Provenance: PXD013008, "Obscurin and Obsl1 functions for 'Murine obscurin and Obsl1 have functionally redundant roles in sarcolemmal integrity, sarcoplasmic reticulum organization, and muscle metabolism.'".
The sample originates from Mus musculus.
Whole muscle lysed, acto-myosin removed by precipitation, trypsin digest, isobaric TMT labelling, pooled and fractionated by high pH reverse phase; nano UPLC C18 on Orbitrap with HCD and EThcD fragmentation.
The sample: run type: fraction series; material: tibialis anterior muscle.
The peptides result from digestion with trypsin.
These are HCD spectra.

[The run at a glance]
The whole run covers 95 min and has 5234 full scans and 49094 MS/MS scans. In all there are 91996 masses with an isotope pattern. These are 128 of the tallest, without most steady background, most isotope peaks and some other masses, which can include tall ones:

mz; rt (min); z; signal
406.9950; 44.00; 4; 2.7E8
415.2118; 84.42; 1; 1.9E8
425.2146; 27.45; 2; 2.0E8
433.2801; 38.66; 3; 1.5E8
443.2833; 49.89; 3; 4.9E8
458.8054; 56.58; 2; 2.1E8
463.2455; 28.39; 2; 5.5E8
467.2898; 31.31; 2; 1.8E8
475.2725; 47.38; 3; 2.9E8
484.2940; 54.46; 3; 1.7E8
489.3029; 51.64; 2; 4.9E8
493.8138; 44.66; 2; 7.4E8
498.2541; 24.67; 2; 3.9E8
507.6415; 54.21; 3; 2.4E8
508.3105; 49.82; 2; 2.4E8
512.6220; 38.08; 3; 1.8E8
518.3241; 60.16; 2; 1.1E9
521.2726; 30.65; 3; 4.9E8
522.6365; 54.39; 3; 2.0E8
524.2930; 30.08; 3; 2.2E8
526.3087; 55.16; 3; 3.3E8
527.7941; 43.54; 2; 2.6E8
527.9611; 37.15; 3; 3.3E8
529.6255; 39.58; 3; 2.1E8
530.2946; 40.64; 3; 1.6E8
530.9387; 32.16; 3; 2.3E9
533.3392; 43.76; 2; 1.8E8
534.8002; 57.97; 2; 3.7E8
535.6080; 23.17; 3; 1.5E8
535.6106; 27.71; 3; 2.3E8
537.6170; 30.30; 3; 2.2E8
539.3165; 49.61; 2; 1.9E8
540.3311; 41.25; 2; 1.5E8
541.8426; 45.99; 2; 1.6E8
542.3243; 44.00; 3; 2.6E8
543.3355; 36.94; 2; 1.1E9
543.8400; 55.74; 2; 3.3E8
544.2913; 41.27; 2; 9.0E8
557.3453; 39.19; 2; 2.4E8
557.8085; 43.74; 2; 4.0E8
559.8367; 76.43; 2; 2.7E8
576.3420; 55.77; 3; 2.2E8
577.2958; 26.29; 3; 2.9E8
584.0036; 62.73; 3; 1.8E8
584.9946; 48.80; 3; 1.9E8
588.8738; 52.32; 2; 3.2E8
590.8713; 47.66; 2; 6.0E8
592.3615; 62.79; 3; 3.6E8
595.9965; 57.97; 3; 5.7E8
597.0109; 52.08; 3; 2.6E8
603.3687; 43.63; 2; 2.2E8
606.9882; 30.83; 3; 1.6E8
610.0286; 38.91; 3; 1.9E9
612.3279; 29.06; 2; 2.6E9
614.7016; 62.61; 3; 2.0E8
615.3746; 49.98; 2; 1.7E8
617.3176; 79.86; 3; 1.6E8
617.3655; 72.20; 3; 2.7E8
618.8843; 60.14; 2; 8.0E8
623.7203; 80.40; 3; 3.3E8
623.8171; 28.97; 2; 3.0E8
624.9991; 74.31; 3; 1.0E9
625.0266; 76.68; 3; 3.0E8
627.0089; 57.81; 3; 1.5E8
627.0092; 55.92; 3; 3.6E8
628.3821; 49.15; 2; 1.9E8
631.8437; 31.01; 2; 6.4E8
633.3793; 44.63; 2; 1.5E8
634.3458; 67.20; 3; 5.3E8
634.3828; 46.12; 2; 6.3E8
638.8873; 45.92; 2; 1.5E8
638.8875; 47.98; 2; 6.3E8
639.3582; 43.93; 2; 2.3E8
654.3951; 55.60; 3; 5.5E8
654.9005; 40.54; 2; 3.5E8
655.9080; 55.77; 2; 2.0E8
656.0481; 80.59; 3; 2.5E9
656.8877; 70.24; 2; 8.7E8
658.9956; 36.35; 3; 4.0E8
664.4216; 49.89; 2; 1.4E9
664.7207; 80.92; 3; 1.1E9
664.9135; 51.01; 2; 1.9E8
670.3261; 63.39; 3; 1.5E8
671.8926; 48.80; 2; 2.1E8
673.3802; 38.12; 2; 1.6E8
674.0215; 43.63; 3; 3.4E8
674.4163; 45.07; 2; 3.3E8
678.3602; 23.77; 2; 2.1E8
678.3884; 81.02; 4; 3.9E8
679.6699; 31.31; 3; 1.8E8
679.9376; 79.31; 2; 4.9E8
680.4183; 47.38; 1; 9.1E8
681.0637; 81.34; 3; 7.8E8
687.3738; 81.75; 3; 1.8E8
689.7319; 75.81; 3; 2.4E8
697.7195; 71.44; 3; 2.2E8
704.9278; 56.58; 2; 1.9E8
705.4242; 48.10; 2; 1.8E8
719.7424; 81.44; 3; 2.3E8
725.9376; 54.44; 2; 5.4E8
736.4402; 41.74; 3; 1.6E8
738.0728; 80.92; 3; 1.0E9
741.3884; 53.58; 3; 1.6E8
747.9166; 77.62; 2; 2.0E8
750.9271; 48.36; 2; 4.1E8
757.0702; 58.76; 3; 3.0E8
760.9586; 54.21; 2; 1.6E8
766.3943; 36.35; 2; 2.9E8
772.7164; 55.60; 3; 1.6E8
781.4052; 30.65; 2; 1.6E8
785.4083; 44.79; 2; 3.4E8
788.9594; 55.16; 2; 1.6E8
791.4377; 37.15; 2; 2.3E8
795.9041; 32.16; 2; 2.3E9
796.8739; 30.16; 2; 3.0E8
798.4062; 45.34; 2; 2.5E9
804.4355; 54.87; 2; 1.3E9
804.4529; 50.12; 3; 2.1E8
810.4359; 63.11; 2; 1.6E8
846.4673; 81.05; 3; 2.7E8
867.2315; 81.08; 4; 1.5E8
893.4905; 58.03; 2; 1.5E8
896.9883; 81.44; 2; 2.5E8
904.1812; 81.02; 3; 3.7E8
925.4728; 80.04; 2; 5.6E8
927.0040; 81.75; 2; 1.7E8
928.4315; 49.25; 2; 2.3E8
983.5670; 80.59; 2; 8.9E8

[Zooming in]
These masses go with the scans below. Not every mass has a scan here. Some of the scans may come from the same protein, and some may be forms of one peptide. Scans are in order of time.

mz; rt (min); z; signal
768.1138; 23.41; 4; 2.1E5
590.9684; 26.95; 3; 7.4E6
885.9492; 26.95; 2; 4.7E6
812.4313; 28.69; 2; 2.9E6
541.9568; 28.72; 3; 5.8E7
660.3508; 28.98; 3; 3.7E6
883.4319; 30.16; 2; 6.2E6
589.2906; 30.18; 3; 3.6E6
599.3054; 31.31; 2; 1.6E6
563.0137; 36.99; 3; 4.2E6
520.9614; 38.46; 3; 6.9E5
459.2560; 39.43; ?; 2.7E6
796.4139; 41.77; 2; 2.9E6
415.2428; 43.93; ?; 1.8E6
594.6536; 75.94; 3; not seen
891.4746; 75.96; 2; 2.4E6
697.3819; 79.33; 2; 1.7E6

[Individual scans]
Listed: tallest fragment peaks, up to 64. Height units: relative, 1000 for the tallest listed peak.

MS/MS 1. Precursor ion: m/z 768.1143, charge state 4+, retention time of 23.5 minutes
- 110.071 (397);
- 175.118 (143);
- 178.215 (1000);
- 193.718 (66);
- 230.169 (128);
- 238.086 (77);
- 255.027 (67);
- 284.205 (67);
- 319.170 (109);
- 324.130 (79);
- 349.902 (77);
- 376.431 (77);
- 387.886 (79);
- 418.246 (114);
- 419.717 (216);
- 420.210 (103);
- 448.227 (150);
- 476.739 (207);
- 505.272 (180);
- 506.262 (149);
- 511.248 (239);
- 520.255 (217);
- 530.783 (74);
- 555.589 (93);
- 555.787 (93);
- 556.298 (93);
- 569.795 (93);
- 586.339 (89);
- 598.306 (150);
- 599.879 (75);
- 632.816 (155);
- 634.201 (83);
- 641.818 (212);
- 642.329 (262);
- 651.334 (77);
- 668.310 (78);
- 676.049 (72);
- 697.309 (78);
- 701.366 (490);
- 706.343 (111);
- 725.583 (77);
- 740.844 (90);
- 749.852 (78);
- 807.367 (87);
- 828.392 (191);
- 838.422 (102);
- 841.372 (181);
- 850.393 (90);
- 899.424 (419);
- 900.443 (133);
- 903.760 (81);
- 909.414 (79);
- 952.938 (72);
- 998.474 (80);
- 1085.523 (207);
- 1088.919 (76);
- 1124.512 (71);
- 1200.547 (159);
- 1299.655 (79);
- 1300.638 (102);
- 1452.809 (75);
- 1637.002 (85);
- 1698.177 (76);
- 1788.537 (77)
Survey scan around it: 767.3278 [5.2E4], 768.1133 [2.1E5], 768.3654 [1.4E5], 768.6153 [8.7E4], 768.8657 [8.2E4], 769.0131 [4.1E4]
Annotated peaks: y1 (175.118), y3 (319.170), y5 (505.272), y6 (642.329), y8 (828.392), y9 (899.424), y11 (1085.523), y12 (1200.547), y13 (1299.655), b2 (418.246), b4 (586.339), b5 (701.366), b6 (838.422), b6^2+ (419.717), b7^2+ (448.227), b8^2+ (476.739), b9^2+ (520.255), b10^2+ (569.795), b11^2+ (598.306), b12^2+ (641.818), b13^2+ (706.343), b14^2+ (749.852), b17^2+ (850.393), b9-H2O^2+ (511.248), b12-H2O^2+ (632.816), b14-H2O^2+ (740.844), b17-H2O^2+ (841.372), int ADH (324.130), immonium H (110.071), tag ion (230.169)
Suggested sequence: (+229.16)-TSPADHGGSVGSESGGSAVDSVAGEHSVSGR
ID confidence: 0.99

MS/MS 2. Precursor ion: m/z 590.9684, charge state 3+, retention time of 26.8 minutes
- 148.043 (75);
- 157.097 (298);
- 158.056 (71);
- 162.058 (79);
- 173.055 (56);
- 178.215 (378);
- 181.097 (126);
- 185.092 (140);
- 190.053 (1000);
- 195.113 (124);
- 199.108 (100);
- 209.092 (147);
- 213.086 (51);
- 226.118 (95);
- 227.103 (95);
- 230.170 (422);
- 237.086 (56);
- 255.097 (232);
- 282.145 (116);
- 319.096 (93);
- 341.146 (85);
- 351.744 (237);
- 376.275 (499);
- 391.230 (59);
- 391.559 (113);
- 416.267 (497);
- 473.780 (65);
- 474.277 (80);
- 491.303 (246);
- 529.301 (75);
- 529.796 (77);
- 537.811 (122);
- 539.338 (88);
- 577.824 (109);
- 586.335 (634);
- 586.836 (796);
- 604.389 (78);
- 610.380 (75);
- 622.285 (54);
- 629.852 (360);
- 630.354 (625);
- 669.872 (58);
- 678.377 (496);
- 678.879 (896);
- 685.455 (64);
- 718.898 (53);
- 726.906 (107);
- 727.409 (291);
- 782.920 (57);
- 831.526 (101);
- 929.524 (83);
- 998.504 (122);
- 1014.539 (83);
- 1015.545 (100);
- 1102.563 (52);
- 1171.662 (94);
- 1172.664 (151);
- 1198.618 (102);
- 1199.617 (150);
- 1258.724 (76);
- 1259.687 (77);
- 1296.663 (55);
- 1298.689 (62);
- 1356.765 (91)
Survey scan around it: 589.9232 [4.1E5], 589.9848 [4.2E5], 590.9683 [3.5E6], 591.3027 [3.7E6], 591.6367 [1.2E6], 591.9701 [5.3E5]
Annotated peaks: y1 (376.275), y4^2+ (351.744), y5 (831.526), y5^2+ (416.267), y6^2+ (473.780), y7^2+ (537.811), y8 (1171.662), y8^2+ (586.335), y9^2+ (629.852), y10^2+ (678.377), y11^2+ (726.906), b1 (190.053), b2 (319.096), y4-NH3 (685.455), y6-NH3 (929.524), y7-NH3^2+ (529.301), y8-NH3^2+ (577.824), y10-NH3^2+ (669.872), b2-CH4SO (255.097), a1 (162.058), int PPS (282.145), int PQD (341.146), int PPSPQD (622.285), tag ion (230.170), y8^2+ M+1 (586.836)
Suggested sequence: (+42.01)-M(+15.99)EPPSPQDEGLRK(+229.16)
ID confidence: 0.99

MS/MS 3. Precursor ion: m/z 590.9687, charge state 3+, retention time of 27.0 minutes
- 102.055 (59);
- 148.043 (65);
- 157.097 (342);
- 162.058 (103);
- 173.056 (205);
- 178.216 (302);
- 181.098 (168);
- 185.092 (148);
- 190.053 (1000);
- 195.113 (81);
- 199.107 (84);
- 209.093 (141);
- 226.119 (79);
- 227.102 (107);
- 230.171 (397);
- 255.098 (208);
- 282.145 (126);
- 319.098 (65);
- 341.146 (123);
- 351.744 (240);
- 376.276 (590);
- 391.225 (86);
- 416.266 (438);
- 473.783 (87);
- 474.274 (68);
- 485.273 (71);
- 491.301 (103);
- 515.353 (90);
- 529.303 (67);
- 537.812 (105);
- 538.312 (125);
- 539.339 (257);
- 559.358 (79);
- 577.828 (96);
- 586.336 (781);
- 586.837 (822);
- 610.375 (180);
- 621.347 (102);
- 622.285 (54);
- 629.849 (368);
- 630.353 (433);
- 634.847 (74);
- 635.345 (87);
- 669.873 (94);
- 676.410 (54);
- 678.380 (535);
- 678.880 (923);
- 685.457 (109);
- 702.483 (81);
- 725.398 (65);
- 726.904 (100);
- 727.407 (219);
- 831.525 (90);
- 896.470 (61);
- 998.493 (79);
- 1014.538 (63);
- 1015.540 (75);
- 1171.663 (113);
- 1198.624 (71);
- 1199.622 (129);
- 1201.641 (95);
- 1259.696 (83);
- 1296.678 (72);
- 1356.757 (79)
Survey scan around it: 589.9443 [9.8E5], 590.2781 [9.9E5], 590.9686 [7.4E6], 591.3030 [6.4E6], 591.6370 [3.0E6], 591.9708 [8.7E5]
The same precursor as scan 2 and at about the same time. Recurring here: that scan's y5^2+, y6^2+, y7^2+, y8, y8^2+, y9^2+, y10^2+ and y11^2+.
Annotated peaks: y1 (376.276), y4 (702.483), y4^2+ (351.744), y5 (831.525), y5^2+ (416.266), y6^2+ (473.783), y7^2+ (537.812), y8 (1171.663), y8^2+ (586.336), y9^2+ (629.849), y10^2+ (678.380), y11^2+ (726.904), b1 (190.053), b2 (319.098), y2-NH3 (515.353), y4-NH3 (685.457), y8-NH3^2+ (577.828), b2-CH4SO (255.098), a1 (162.058), int PS-CO (157.097), int PS (185.092), int PP (195.113), int EP-CO (199.107), int EP-H2O (209.093), int PQ (226.119), int EP (227.102), int PPS (282.145), int PQD (341.146), int PPSPQD (622.285), immonium E (102.055), tag ion (230.171), y7^2+ M+1 (538.312), y8^2+ M+1 (586.837), y9^2+ M+1 (630.353)
Suggested sequence: (+42.01)-M(+15.99)EPPSPQDEGLRK(+229.16)
ID confidence: 0.99

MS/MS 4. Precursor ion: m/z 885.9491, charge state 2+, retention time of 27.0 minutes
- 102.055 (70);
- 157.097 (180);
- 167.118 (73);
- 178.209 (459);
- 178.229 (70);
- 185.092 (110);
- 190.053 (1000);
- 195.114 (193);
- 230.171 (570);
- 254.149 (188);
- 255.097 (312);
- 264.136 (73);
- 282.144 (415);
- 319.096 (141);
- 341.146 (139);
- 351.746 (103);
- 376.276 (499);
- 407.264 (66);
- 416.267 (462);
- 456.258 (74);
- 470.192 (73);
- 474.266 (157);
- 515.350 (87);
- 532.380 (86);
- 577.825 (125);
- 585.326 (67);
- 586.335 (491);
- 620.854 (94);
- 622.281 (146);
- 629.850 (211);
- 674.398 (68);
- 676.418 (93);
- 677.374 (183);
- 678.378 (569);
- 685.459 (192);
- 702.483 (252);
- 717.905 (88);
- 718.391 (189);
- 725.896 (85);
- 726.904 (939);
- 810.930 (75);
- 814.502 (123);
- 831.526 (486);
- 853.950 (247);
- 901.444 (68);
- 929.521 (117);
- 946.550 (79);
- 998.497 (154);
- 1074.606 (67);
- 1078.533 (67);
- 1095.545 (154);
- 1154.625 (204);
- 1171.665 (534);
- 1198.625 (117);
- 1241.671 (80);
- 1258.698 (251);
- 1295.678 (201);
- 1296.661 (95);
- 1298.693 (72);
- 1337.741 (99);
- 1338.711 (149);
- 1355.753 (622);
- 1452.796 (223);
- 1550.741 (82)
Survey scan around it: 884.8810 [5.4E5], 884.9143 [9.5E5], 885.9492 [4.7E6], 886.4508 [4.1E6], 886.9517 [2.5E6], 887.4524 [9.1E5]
Same neutral mass as scan 2, in a different charge state and at about the same time. The peaks in common include that scan's b2, y1, y5, y8, y8^2+, y9^2+, y10^2+ and y11^2+.
Annotated peaks: y1 (376.276), y2 (532.380), y4 (702.483), y5 (831.526), y6 (946.550), y7 (1074.606), y8 (1171.665), y8^2+ (586.335), y9 (1258.698), y9^2+ (629.850), y10 (1355.753), y10^2+ (678.378), y11 (1452.796), y11^2+ (726.904), b1 (190.053), b2 (319.096), y2-NH3 (515.350), y4-NH3 (685.459), y5-NH3 (814.502), y6-NH3 (929.521), y8-NH3^2+ (577.825), y9-NH3 (1241.671), y10-H2O (1337.741), y10-NH3 (1338.711), y11-H2O^2+ (717.905), y11-NH3^2+ (718.391), b2-CH4SO (255.097), p-CH4SO^2+ (853.950), int PS-CO (157.097), int PP-CO (167.118), int PS (185.092), int PP (195.114), int PPS-H2O (264.136), int PPS (282.144), int PQD (341.146), int EGLR (456.258), int PQDE (470.192), int PPSPQD (622.281), immonium E (102.055), tag ion (230.171)
Suggested sequence: (+42.01)-M(+15.99)EPPSPQDEGLRK(+229.16)
ID confidence: 0.99

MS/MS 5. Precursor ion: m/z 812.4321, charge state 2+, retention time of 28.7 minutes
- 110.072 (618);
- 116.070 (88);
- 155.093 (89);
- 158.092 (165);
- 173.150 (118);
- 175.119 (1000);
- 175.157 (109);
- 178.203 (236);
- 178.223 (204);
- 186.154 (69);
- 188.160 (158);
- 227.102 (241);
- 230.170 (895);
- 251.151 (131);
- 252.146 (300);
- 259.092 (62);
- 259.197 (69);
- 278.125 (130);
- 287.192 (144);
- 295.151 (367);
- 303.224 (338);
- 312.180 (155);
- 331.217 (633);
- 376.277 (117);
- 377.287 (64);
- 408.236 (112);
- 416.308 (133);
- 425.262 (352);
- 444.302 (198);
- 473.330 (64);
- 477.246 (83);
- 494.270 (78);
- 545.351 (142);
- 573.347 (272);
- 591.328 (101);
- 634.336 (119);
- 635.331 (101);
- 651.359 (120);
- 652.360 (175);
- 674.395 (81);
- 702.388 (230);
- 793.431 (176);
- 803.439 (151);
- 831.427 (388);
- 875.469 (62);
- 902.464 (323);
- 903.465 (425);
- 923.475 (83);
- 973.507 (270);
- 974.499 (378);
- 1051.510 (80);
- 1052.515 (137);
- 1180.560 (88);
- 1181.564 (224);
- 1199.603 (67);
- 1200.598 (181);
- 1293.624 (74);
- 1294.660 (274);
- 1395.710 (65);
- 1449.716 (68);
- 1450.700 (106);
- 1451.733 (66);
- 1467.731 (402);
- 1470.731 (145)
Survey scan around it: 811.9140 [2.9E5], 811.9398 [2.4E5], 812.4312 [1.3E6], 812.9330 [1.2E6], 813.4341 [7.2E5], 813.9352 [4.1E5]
Annotated peaks: y1 (175.119), y2 (312.180), y3 (425.262), y5 (651.359), y7 (793.431), y9 (1051.510), y10 (1180.560), y11 (1293.624), b1 (331.217), b2 (444.302), b3 (573.347), b4 (702.388), b5 (831.427), b6 (902.464), b7 (973.507), b9 (1199.603), y1-NH3 (158.092), y2-NH3 (295.151), y3-NH3 (408.236), y5-NH3 (634.336), b10-H2O (1294.660), a1 (303.224), a2 (416.308), a3 (545.351), a4 (674.395), p-H2O^2+ (803.439), int PE (227.102), int IH (251.151), int EE (259.092), int PEIH (477.246), immonium H (110.072), tag ion (230.170)
Suggested sequence: (+229.16)-TIEEEAAPEIHR
ID confidence: 0.99

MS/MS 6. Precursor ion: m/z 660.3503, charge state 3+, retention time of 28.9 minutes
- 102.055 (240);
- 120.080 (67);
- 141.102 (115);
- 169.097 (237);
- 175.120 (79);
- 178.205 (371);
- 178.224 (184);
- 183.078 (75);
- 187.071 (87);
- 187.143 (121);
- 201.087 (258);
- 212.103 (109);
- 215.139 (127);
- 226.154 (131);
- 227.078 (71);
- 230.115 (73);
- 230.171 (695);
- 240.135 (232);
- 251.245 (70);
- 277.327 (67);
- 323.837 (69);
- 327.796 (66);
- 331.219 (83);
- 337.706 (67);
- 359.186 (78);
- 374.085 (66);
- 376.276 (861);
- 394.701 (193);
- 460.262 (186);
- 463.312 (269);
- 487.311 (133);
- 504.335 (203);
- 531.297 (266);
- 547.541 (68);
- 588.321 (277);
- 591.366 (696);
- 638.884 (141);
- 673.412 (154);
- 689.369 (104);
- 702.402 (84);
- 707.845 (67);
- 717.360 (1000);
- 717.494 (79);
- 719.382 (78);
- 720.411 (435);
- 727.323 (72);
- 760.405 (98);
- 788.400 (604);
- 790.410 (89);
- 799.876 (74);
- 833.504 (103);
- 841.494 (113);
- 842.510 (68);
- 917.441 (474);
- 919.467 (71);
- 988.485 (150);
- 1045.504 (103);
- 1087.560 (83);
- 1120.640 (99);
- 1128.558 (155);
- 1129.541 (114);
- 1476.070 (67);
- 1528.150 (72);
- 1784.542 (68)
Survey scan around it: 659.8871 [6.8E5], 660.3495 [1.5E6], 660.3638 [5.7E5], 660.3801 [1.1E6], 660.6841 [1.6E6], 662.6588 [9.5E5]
Annotated peaks: y1 (376.276), y2 (504.335), y3 (591.366), y4 (720.411), y5 (833.504), y13^2+ (760.405), b1 (331.219), b2 (460.262), b3 (531.297), b4 (588.321), b5 (717.360), b6 (788.400), b7 (917.441), b8 (988.485), b9 (1045.504), y2-NH3 (487.311), y4-H2O (702.402), a5 (689.369), int EA-H2O (183.078), int GE (187.071), int TL-CO (187.143), int EA (201.087), int AGT-H2O (212.103), int TL (215.139), int AGT (230.115), immonium E (102.055), tag ion (230.171)
Suggested sequence: (+229.16)-TEAGEAEAGTLESQK(+229.16)
ID confidence: 0.99

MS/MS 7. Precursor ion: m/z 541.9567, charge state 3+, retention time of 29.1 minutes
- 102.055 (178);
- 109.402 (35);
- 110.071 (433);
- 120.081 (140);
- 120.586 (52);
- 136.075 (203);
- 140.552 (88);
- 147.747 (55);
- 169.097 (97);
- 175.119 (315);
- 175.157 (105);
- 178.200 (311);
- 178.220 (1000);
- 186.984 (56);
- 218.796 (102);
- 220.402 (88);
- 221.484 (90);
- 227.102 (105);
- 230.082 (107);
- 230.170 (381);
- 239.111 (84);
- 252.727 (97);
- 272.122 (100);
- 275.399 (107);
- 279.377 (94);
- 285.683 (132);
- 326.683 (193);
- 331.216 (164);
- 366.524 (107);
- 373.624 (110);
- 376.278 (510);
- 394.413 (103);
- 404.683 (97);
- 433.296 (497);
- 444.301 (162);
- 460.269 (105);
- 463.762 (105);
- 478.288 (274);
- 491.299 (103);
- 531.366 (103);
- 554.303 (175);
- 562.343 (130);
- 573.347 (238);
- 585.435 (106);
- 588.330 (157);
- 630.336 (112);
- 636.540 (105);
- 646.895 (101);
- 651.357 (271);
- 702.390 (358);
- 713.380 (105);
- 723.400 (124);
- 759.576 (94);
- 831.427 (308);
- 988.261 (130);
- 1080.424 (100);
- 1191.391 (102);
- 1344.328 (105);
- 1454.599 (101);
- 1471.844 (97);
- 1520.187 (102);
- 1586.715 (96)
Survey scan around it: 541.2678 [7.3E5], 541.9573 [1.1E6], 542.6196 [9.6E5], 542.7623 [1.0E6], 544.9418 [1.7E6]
Same neutral mass as scan 5, at another charge and at about the same time. Shared peaks include that scan's b1, b2, b3, b4, b5, y1 and y5.
Annotated peaks: y1 (175.119), y4 (554.303), y5 (651.357), b1 (331.216), b2 (444.301), b3 (573.347), b4 (702.390), b5 (831.427), int EAA (272.122), immonium E (102.055), immonium H (110.071), tag ion (230.170)
Suggested sequence: (+229.16)-TIEEEAAPEIHR
ID confidence: 0.99

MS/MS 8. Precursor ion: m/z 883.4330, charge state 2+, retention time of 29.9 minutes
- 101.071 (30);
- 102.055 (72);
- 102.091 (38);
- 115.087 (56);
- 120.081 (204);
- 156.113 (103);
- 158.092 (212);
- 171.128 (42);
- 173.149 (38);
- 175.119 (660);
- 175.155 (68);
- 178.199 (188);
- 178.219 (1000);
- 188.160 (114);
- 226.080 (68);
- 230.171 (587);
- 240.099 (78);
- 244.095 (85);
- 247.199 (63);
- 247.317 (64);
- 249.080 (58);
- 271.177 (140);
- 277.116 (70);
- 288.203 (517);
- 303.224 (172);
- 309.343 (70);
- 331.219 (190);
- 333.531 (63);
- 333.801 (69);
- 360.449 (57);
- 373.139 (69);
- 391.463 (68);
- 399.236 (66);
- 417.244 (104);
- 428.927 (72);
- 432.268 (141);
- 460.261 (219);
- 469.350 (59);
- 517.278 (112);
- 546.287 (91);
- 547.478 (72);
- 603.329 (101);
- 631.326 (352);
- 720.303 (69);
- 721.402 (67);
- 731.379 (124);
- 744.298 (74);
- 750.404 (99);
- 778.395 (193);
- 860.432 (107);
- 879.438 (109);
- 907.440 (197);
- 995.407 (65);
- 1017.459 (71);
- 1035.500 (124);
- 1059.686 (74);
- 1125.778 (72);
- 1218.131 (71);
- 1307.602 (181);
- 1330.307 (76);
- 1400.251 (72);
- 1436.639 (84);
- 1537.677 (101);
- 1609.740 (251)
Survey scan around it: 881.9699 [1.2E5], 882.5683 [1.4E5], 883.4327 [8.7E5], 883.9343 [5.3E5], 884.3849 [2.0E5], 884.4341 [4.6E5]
Annotated peaks: y1 (175.119), y2 (288.203), y3 (417.244), y4 (546.287), y6 (731.379), b1 (331.219), b2 (460.261), b3 (517.278), b4 (631.326), b5 (778.395), b6 (907.440), b7 (1035.500), y1-NH3 (158.092), y2-NH3 (271.177), y3-H2O (399.236), a1 (303.224), a2 (432.268), a4 (603.329), a5 (750.404), a6 (879.438), int NE-H2O (226.080), int NE (244.095), int FE (277.116), immonium Q (101.071), immonium E (102.055), immonium F (120.081), tag ion (230.171)
Suggested sequence: (+229.16)-TEGNFEQANEELR
ID confidence: 0.99

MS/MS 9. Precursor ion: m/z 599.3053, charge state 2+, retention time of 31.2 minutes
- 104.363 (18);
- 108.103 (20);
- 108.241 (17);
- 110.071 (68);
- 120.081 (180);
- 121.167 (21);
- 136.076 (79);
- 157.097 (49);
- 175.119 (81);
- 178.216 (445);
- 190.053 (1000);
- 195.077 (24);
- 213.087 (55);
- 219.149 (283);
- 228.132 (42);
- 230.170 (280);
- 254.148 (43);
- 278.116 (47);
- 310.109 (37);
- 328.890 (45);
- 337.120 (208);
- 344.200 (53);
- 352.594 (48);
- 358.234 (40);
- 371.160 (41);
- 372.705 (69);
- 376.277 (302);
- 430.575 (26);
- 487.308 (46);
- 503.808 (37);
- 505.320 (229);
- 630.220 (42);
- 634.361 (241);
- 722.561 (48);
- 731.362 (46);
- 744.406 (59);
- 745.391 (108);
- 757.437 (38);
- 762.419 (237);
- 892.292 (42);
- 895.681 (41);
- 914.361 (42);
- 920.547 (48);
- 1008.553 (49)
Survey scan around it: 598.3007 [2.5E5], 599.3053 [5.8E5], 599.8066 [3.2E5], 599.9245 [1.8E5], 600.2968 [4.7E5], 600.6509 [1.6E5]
Annotated peaks: y1 (376.277), y2 (505.320), y3 (634.361), y4 (762.419), y6 (1008.553), b1 (190.053), b2 (337.120), y2-H2O (487.308), y4-H2O (744.406), y4-NH3 (745.391), y4-H2O^2+ (372.705), immonium F (120.081), tag ion (230.170)
Suggested sequence: (+42.01)-M(+15.99)FVQEEK(+229.16)
ID confidence: 0.99

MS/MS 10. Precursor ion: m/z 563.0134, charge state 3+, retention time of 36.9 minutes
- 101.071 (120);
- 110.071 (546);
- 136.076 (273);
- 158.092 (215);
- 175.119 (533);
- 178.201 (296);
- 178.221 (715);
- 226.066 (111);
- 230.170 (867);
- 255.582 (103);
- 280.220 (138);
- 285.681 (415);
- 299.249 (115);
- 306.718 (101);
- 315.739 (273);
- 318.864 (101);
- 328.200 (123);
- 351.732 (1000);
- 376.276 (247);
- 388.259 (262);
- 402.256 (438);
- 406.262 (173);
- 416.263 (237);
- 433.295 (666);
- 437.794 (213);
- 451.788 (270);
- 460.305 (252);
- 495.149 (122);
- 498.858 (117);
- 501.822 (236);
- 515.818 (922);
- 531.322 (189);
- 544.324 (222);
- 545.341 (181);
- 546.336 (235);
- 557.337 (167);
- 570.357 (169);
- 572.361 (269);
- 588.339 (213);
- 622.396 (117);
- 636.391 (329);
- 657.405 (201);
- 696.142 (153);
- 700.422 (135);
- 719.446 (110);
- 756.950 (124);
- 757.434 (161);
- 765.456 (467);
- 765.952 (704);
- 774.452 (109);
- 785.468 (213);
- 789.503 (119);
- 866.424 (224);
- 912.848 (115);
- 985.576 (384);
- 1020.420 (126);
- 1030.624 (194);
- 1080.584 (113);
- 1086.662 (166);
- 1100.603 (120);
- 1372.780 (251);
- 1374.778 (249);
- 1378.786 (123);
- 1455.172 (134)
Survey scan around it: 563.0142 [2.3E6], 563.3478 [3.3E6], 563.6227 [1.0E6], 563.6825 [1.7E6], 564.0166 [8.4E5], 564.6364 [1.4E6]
Annotated peaks: y1 (175.119), y4 (416.263), y5 (544.324), y6 (657.405), y7 (785.468), y9 (985.576), y10 (1100.603), b2^2+ (351.732), b3^2+ (402.256), b4^2+ (451.788), b5 (1030.624), b5^2+ (515.818), b6^2+ (572.361), b7^2+ (636.391), b9^2+ (700.422), b10^2+ (756.950), y1-NH3 (158.092), y3-NH3 (328.200), p-NH3^3+ (557.337), immonium Q (101.071), tag ion (230.170)
Suggested sequence: (+229.16)-K(+229.16)DTVQIQAGLR
ID confidence: 0.99

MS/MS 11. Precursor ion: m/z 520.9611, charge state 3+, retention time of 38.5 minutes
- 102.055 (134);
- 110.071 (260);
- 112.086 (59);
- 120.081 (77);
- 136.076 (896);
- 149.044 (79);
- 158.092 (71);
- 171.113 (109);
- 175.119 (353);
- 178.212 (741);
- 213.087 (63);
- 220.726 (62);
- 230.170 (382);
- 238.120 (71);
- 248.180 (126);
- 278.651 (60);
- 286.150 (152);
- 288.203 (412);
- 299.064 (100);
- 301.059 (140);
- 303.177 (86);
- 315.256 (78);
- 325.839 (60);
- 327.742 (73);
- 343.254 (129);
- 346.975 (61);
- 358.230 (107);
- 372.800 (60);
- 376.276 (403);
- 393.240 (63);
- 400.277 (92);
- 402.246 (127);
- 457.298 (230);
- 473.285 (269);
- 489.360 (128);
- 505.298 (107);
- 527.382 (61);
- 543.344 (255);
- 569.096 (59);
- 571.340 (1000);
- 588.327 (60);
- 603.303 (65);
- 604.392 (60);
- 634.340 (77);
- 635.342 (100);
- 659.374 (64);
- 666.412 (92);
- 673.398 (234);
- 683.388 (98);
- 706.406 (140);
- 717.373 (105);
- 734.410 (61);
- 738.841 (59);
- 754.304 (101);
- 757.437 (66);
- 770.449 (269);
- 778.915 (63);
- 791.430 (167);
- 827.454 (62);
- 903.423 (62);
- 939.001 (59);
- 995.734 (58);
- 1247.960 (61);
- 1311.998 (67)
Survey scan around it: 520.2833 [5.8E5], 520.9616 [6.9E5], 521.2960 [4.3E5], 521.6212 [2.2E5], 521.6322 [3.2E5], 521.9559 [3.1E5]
Annotated peaks: y1 (175.119), y2 (303.177), y3 (402.246), y4 (473.285), y6 (673.398), y7 (770.449), b1 (343.254), b2 (400.277), b3 (457.298), b4 (571.340), b5 (734.410), b6 (791.430), y1-NH3 (158.092), y2-NH3 (286.150), b5-NH3 (717.373), a1 (315.256), a4 (543.344), a5 (706.406), int VA (171.113), immonium R-NH3 (112.086), immonium Y (136.076), tag ion (230.170)
Suggested sequence: (+229.16)-LGGNYGPTVAVQR
ID confidence: 0.99

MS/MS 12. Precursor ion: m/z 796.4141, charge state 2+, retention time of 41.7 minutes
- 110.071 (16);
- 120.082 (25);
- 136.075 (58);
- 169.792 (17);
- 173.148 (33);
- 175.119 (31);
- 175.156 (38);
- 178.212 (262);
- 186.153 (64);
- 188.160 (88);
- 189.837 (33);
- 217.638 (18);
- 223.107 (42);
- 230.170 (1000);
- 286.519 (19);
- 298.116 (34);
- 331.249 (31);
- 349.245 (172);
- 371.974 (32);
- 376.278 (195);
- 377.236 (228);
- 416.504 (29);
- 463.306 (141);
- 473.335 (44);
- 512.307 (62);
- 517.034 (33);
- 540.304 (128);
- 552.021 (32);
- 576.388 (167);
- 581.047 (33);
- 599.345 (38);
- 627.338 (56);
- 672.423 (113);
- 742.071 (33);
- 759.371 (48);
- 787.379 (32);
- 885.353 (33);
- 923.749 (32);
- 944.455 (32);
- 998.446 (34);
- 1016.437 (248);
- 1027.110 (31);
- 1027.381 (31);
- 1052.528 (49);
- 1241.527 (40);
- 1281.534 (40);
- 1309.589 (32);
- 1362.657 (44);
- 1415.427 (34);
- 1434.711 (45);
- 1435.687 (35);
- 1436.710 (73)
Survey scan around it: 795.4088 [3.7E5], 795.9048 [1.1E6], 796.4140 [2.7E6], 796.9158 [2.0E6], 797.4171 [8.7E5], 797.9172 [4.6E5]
Annotated peaks: y1 (376.278), y2 (463.306), y3 (576.388), y7 (1052.528), b1 (377.236), b2 (540.304), b3 (627.338), b4 (787.379), b6 (1016.437), a1 (349.245), a2 (512.307), a3 (599.345), a4 (759.371), immonium F (120.082), immonium Y (136.075), tag ion (230.170)
Suggested sequence: (+229.16)-FYSC(+57.02)NDLSK(+229.16)
ID confidence: 0.99

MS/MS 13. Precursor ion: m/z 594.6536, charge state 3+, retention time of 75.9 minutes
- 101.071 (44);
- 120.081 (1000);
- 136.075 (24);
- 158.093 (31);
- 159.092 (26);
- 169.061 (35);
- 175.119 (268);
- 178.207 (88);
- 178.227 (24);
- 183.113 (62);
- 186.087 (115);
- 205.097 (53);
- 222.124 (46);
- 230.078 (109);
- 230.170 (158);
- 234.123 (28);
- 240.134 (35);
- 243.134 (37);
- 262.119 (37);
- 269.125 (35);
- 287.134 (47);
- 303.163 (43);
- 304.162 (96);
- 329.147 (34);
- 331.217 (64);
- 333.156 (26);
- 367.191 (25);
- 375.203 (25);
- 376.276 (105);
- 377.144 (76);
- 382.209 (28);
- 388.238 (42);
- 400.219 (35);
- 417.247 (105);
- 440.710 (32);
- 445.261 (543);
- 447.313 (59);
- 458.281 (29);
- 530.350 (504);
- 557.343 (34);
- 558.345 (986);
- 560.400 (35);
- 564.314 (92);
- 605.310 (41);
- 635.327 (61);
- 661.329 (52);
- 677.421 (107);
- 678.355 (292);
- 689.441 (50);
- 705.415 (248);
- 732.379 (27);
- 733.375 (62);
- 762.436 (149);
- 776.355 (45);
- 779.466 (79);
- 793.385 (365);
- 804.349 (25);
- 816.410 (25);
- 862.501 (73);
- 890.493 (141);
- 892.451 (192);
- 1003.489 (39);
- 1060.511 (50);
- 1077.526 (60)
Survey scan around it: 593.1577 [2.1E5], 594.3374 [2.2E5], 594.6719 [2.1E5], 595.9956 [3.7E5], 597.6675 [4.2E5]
Annotated peaks: y1 (175.119), y2 (304.162), y3 (417.247), y4 (564.314), y5 (678.355), y6 (793.385), y7 (892.451), y9 (1077.526), b1 (331.217), b2 (388.238), b3 (445.261), b4 (558.345), b5 (705.415), b6 (762.436), b7 (890.493), y1-NH3 (158.093), y2-NH3 (287.134), y3-NH3 (400.219), y5-NH3 (661.329), y6-NH3 (776.355), y8-NH3 (1003.489), y9-NH3 (1060.511), a4 (530.350), a5 (677.421), a7 (862.501), int GQ (186.087), int FG (205.097), int DN (230.078), int NF-CO (234.123), int LE (243.134), int NF (262.119), int VDN (329.147), int FGQ (333.156), int NFL (375.203), int DNF (377.144), immonium Q (101.071), immonium F (120.081), tag ion (230.170)
Suggested sequence: (+229.16)-TGGLFGQVDNFLER
ID confidence: 0.99

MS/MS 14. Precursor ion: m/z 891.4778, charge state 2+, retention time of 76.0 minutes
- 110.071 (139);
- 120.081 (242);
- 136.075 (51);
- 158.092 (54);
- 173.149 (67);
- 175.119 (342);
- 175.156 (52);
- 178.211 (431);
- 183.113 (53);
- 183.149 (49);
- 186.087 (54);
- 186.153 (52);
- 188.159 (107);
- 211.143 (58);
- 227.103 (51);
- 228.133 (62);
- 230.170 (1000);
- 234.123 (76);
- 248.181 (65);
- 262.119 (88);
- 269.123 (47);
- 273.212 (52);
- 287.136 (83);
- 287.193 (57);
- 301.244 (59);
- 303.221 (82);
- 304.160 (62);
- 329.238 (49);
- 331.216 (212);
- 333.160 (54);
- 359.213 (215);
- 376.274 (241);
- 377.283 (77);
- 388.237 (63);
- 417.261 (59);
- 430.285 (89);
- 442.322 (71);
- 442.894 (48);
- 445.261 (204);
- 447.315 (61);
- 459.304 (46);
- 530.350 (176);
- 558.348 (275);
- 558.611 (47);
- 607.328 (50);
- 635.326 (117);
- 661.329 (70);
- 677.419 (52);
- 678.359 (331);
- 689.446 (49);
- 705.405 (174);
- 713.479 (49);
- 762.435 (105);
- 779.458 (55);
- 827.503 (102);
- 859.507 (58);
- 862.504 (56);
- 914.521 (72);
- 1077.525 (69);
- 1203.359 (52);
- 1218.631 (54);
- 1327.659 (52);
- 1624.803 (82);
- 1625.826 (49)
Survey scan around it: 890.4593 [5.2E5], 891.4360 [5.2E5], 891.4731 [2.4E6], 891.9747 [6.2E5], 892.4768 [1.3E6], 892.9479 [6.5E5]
The same neutral mass as scan 13, at another charge and at about the same time. Shared peaks include scan 13's b3, b4, b5, b6, y1, y2, y5 and y9.
Annotated peaks: y1 (175.119), y2 (304.160), y5 (678.359), y9 (1077.525), b1 (331.216), b2 (388.237), b3 (445.261), b4 (558.348), b5 (705.405), b6 (762.435), b10 (1218.631), y1-NH3 (158.092), y2-NH3 (287.136), y5-NH3 (661.329), a1 (303.221), a3 (417.261), a4 (530.350), a5 (677.419), int GGL (228.133), immonium F (120.081), tag ion (230.170)
Suggested sequence: (+229.16)-TGGLFGQVDNFLER
ID confidence: 0.90

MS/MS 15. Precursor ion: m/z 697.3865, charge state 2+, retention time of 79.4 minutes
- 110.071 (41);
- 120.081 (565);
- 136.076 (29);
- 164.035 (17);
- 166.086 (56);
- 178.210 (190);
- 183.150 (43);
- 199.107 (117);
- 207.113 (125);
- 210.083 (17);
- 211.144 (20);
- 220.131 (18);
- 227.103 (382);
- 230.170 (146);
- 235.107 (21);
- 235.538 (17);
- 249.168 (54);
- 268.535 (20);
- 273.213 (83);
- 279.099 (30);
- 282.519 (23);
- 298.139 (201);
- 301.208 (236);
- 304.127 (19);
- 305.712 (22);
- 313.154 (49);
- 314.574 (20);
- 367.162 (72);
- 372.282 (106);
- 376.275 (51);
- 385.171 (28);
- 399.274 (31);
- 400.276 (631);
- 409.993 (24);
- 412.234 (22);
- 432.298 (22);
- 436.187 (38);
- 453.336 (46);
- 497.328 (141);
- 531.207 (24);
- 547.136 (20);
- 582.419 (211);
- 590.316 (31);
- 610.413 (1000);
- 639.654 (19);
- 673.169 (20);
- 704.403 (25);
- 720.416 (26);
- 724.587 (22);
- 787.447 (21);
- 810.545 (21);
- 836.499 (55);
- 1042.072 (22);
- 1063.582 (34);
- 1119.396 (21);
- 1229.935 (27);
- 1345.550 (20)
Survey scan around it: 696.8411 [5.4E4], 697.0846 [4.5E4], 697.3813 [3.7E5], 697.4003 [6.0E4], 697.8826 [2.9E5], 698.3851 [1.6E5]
Annotated peaks: y1 (166.086), y2 (313.154), b1 (301.208), b2 (400.276), b3 (497.328), b4 (610.413), a1 (273.213), a2 (372.282), a4 (582.419), int PI-CO (183.150), int PE-CO (199.107), int SF-CO (207.113), int PI (211.144), int PE (227.103), int SF (235.107), int PEA (298.139), int PEAS (385.171), immonium F (120.081), tag ion (230.170)
Suggested sequence: (+229.16)-AVPIPEASSFF
ID confidence: 0.90

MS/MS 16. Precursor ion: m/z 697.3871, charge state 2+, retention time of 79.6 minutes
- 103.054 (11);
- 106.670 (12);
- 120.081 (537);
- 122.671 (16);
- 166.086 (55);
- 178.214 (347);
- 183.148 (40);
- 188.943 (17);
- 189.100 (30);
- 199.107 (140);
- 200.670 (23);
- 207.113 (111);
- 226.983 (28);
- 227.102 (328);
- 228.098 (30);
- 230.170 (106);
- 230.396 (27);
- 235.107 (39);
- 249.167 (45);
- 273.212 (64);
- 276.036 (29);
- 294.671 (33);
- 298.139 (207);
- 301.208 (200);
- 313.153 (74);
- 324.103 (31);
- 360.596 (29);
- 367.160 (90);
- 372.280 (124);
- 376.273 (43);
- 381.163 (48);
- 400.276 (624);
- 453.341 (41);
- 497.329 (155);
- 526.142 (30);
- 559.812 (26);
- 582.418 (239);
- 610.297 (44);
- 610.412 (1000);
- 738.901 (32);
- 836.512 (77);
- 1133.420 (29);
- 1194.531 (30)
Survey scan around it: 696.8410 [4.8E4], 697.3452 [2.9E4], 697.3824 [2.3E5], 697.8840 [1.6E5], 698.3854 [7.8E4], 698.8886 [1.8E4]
The same precursor as scan 15 and at about the same time. Shared peaks include that scan's b1, b2, b3, b4, y1 and y2.
Annotated peaks: y1 (166.086), y2 (313.153), b1 (301.208), b2 (400.276), b3 (497.329), b4 (610.412), b6 (836.512), a1 (273.212), a2 (372.280), a4 (582.418), int PE-CO (199.107), int SF-CO (207.113), int PE (227.102), int SF (235.107), int PEA (298.139), immonium F (120.081), tag ion (230.170)
Suggested sequence: (+229.16)-AVPIPEASSFF
ID confidence: 0.90

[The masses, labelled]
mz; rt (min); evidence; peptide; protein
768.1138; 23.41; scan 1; (+229.16)-TSPADHGGSVGSESGGSAVDSVAGEHSVSGR; Ubr4
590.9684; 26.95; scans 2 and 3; (+42.01)-M(+15.99)EPPSPQDEGLRK(+229.16); Cacna1s
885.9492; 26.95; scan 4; (+42.01)-M(+15.99)EPPSPQDEGLRK(+229.16); Cacna1s
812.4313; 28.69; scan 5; (+229.16)-TIEEEAAPEIHR; Cacna1s
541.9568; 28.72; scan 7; (+229.16)-TIEEEAAPEIHR; Cacna1s
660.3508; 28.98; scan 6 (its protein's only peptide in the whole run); (+229.16)-TEAGEAEAGTLESQK(+229.16); Ehbp1l1 (rests on one peptide)
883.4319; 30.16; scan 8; (+229.16)-TEGNFEQANEELR; Cacna1s
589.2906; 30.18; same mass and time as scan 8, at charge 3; (+229.16)-TEGNFEQANEELR; Cacna1s
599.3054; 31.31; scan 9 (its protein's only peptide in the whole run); (+42.01)-M(+15.99)FVQEEK(+229.16); Ubac1 (rests on one peptide)
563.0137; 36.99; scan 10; (+229.16)-K(+229.16)DTVQIQAGLR; Cacna1s
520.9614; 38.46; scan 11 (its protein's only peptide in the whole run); (+229.16)-LGGNYGPTVAVQR; Bcat2 (rests on one peptide)
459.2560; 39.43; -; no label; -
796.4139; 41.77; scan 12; (+229.16)-FYSC(+57.02)NDLSK(+229.16); Cacna1s
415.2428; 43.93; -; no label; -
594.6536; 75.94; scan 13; (+229.16)-TGGLFGQVDNFLER; Cacna1s
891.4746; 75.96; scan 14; (+229.16)-TGGLFGQVDNFLER; Cacna1s
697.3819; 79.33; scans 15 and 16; (+229.16)-AVPIPEASSFF; Cacna1s

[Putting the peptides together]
- Scans 2, 3, 4, 5, 7, 8, 10, 12, 13, 14, 15 and 16: 7 peptides of Voltage-dependent L-type calcium channel subunit alpha-1S (Cacna1s, Q02789). These scans cover residues 1-13, 770-780, 954-962, 1479-1491, 1550-1572 and 1601-1614 of its 1852 residues.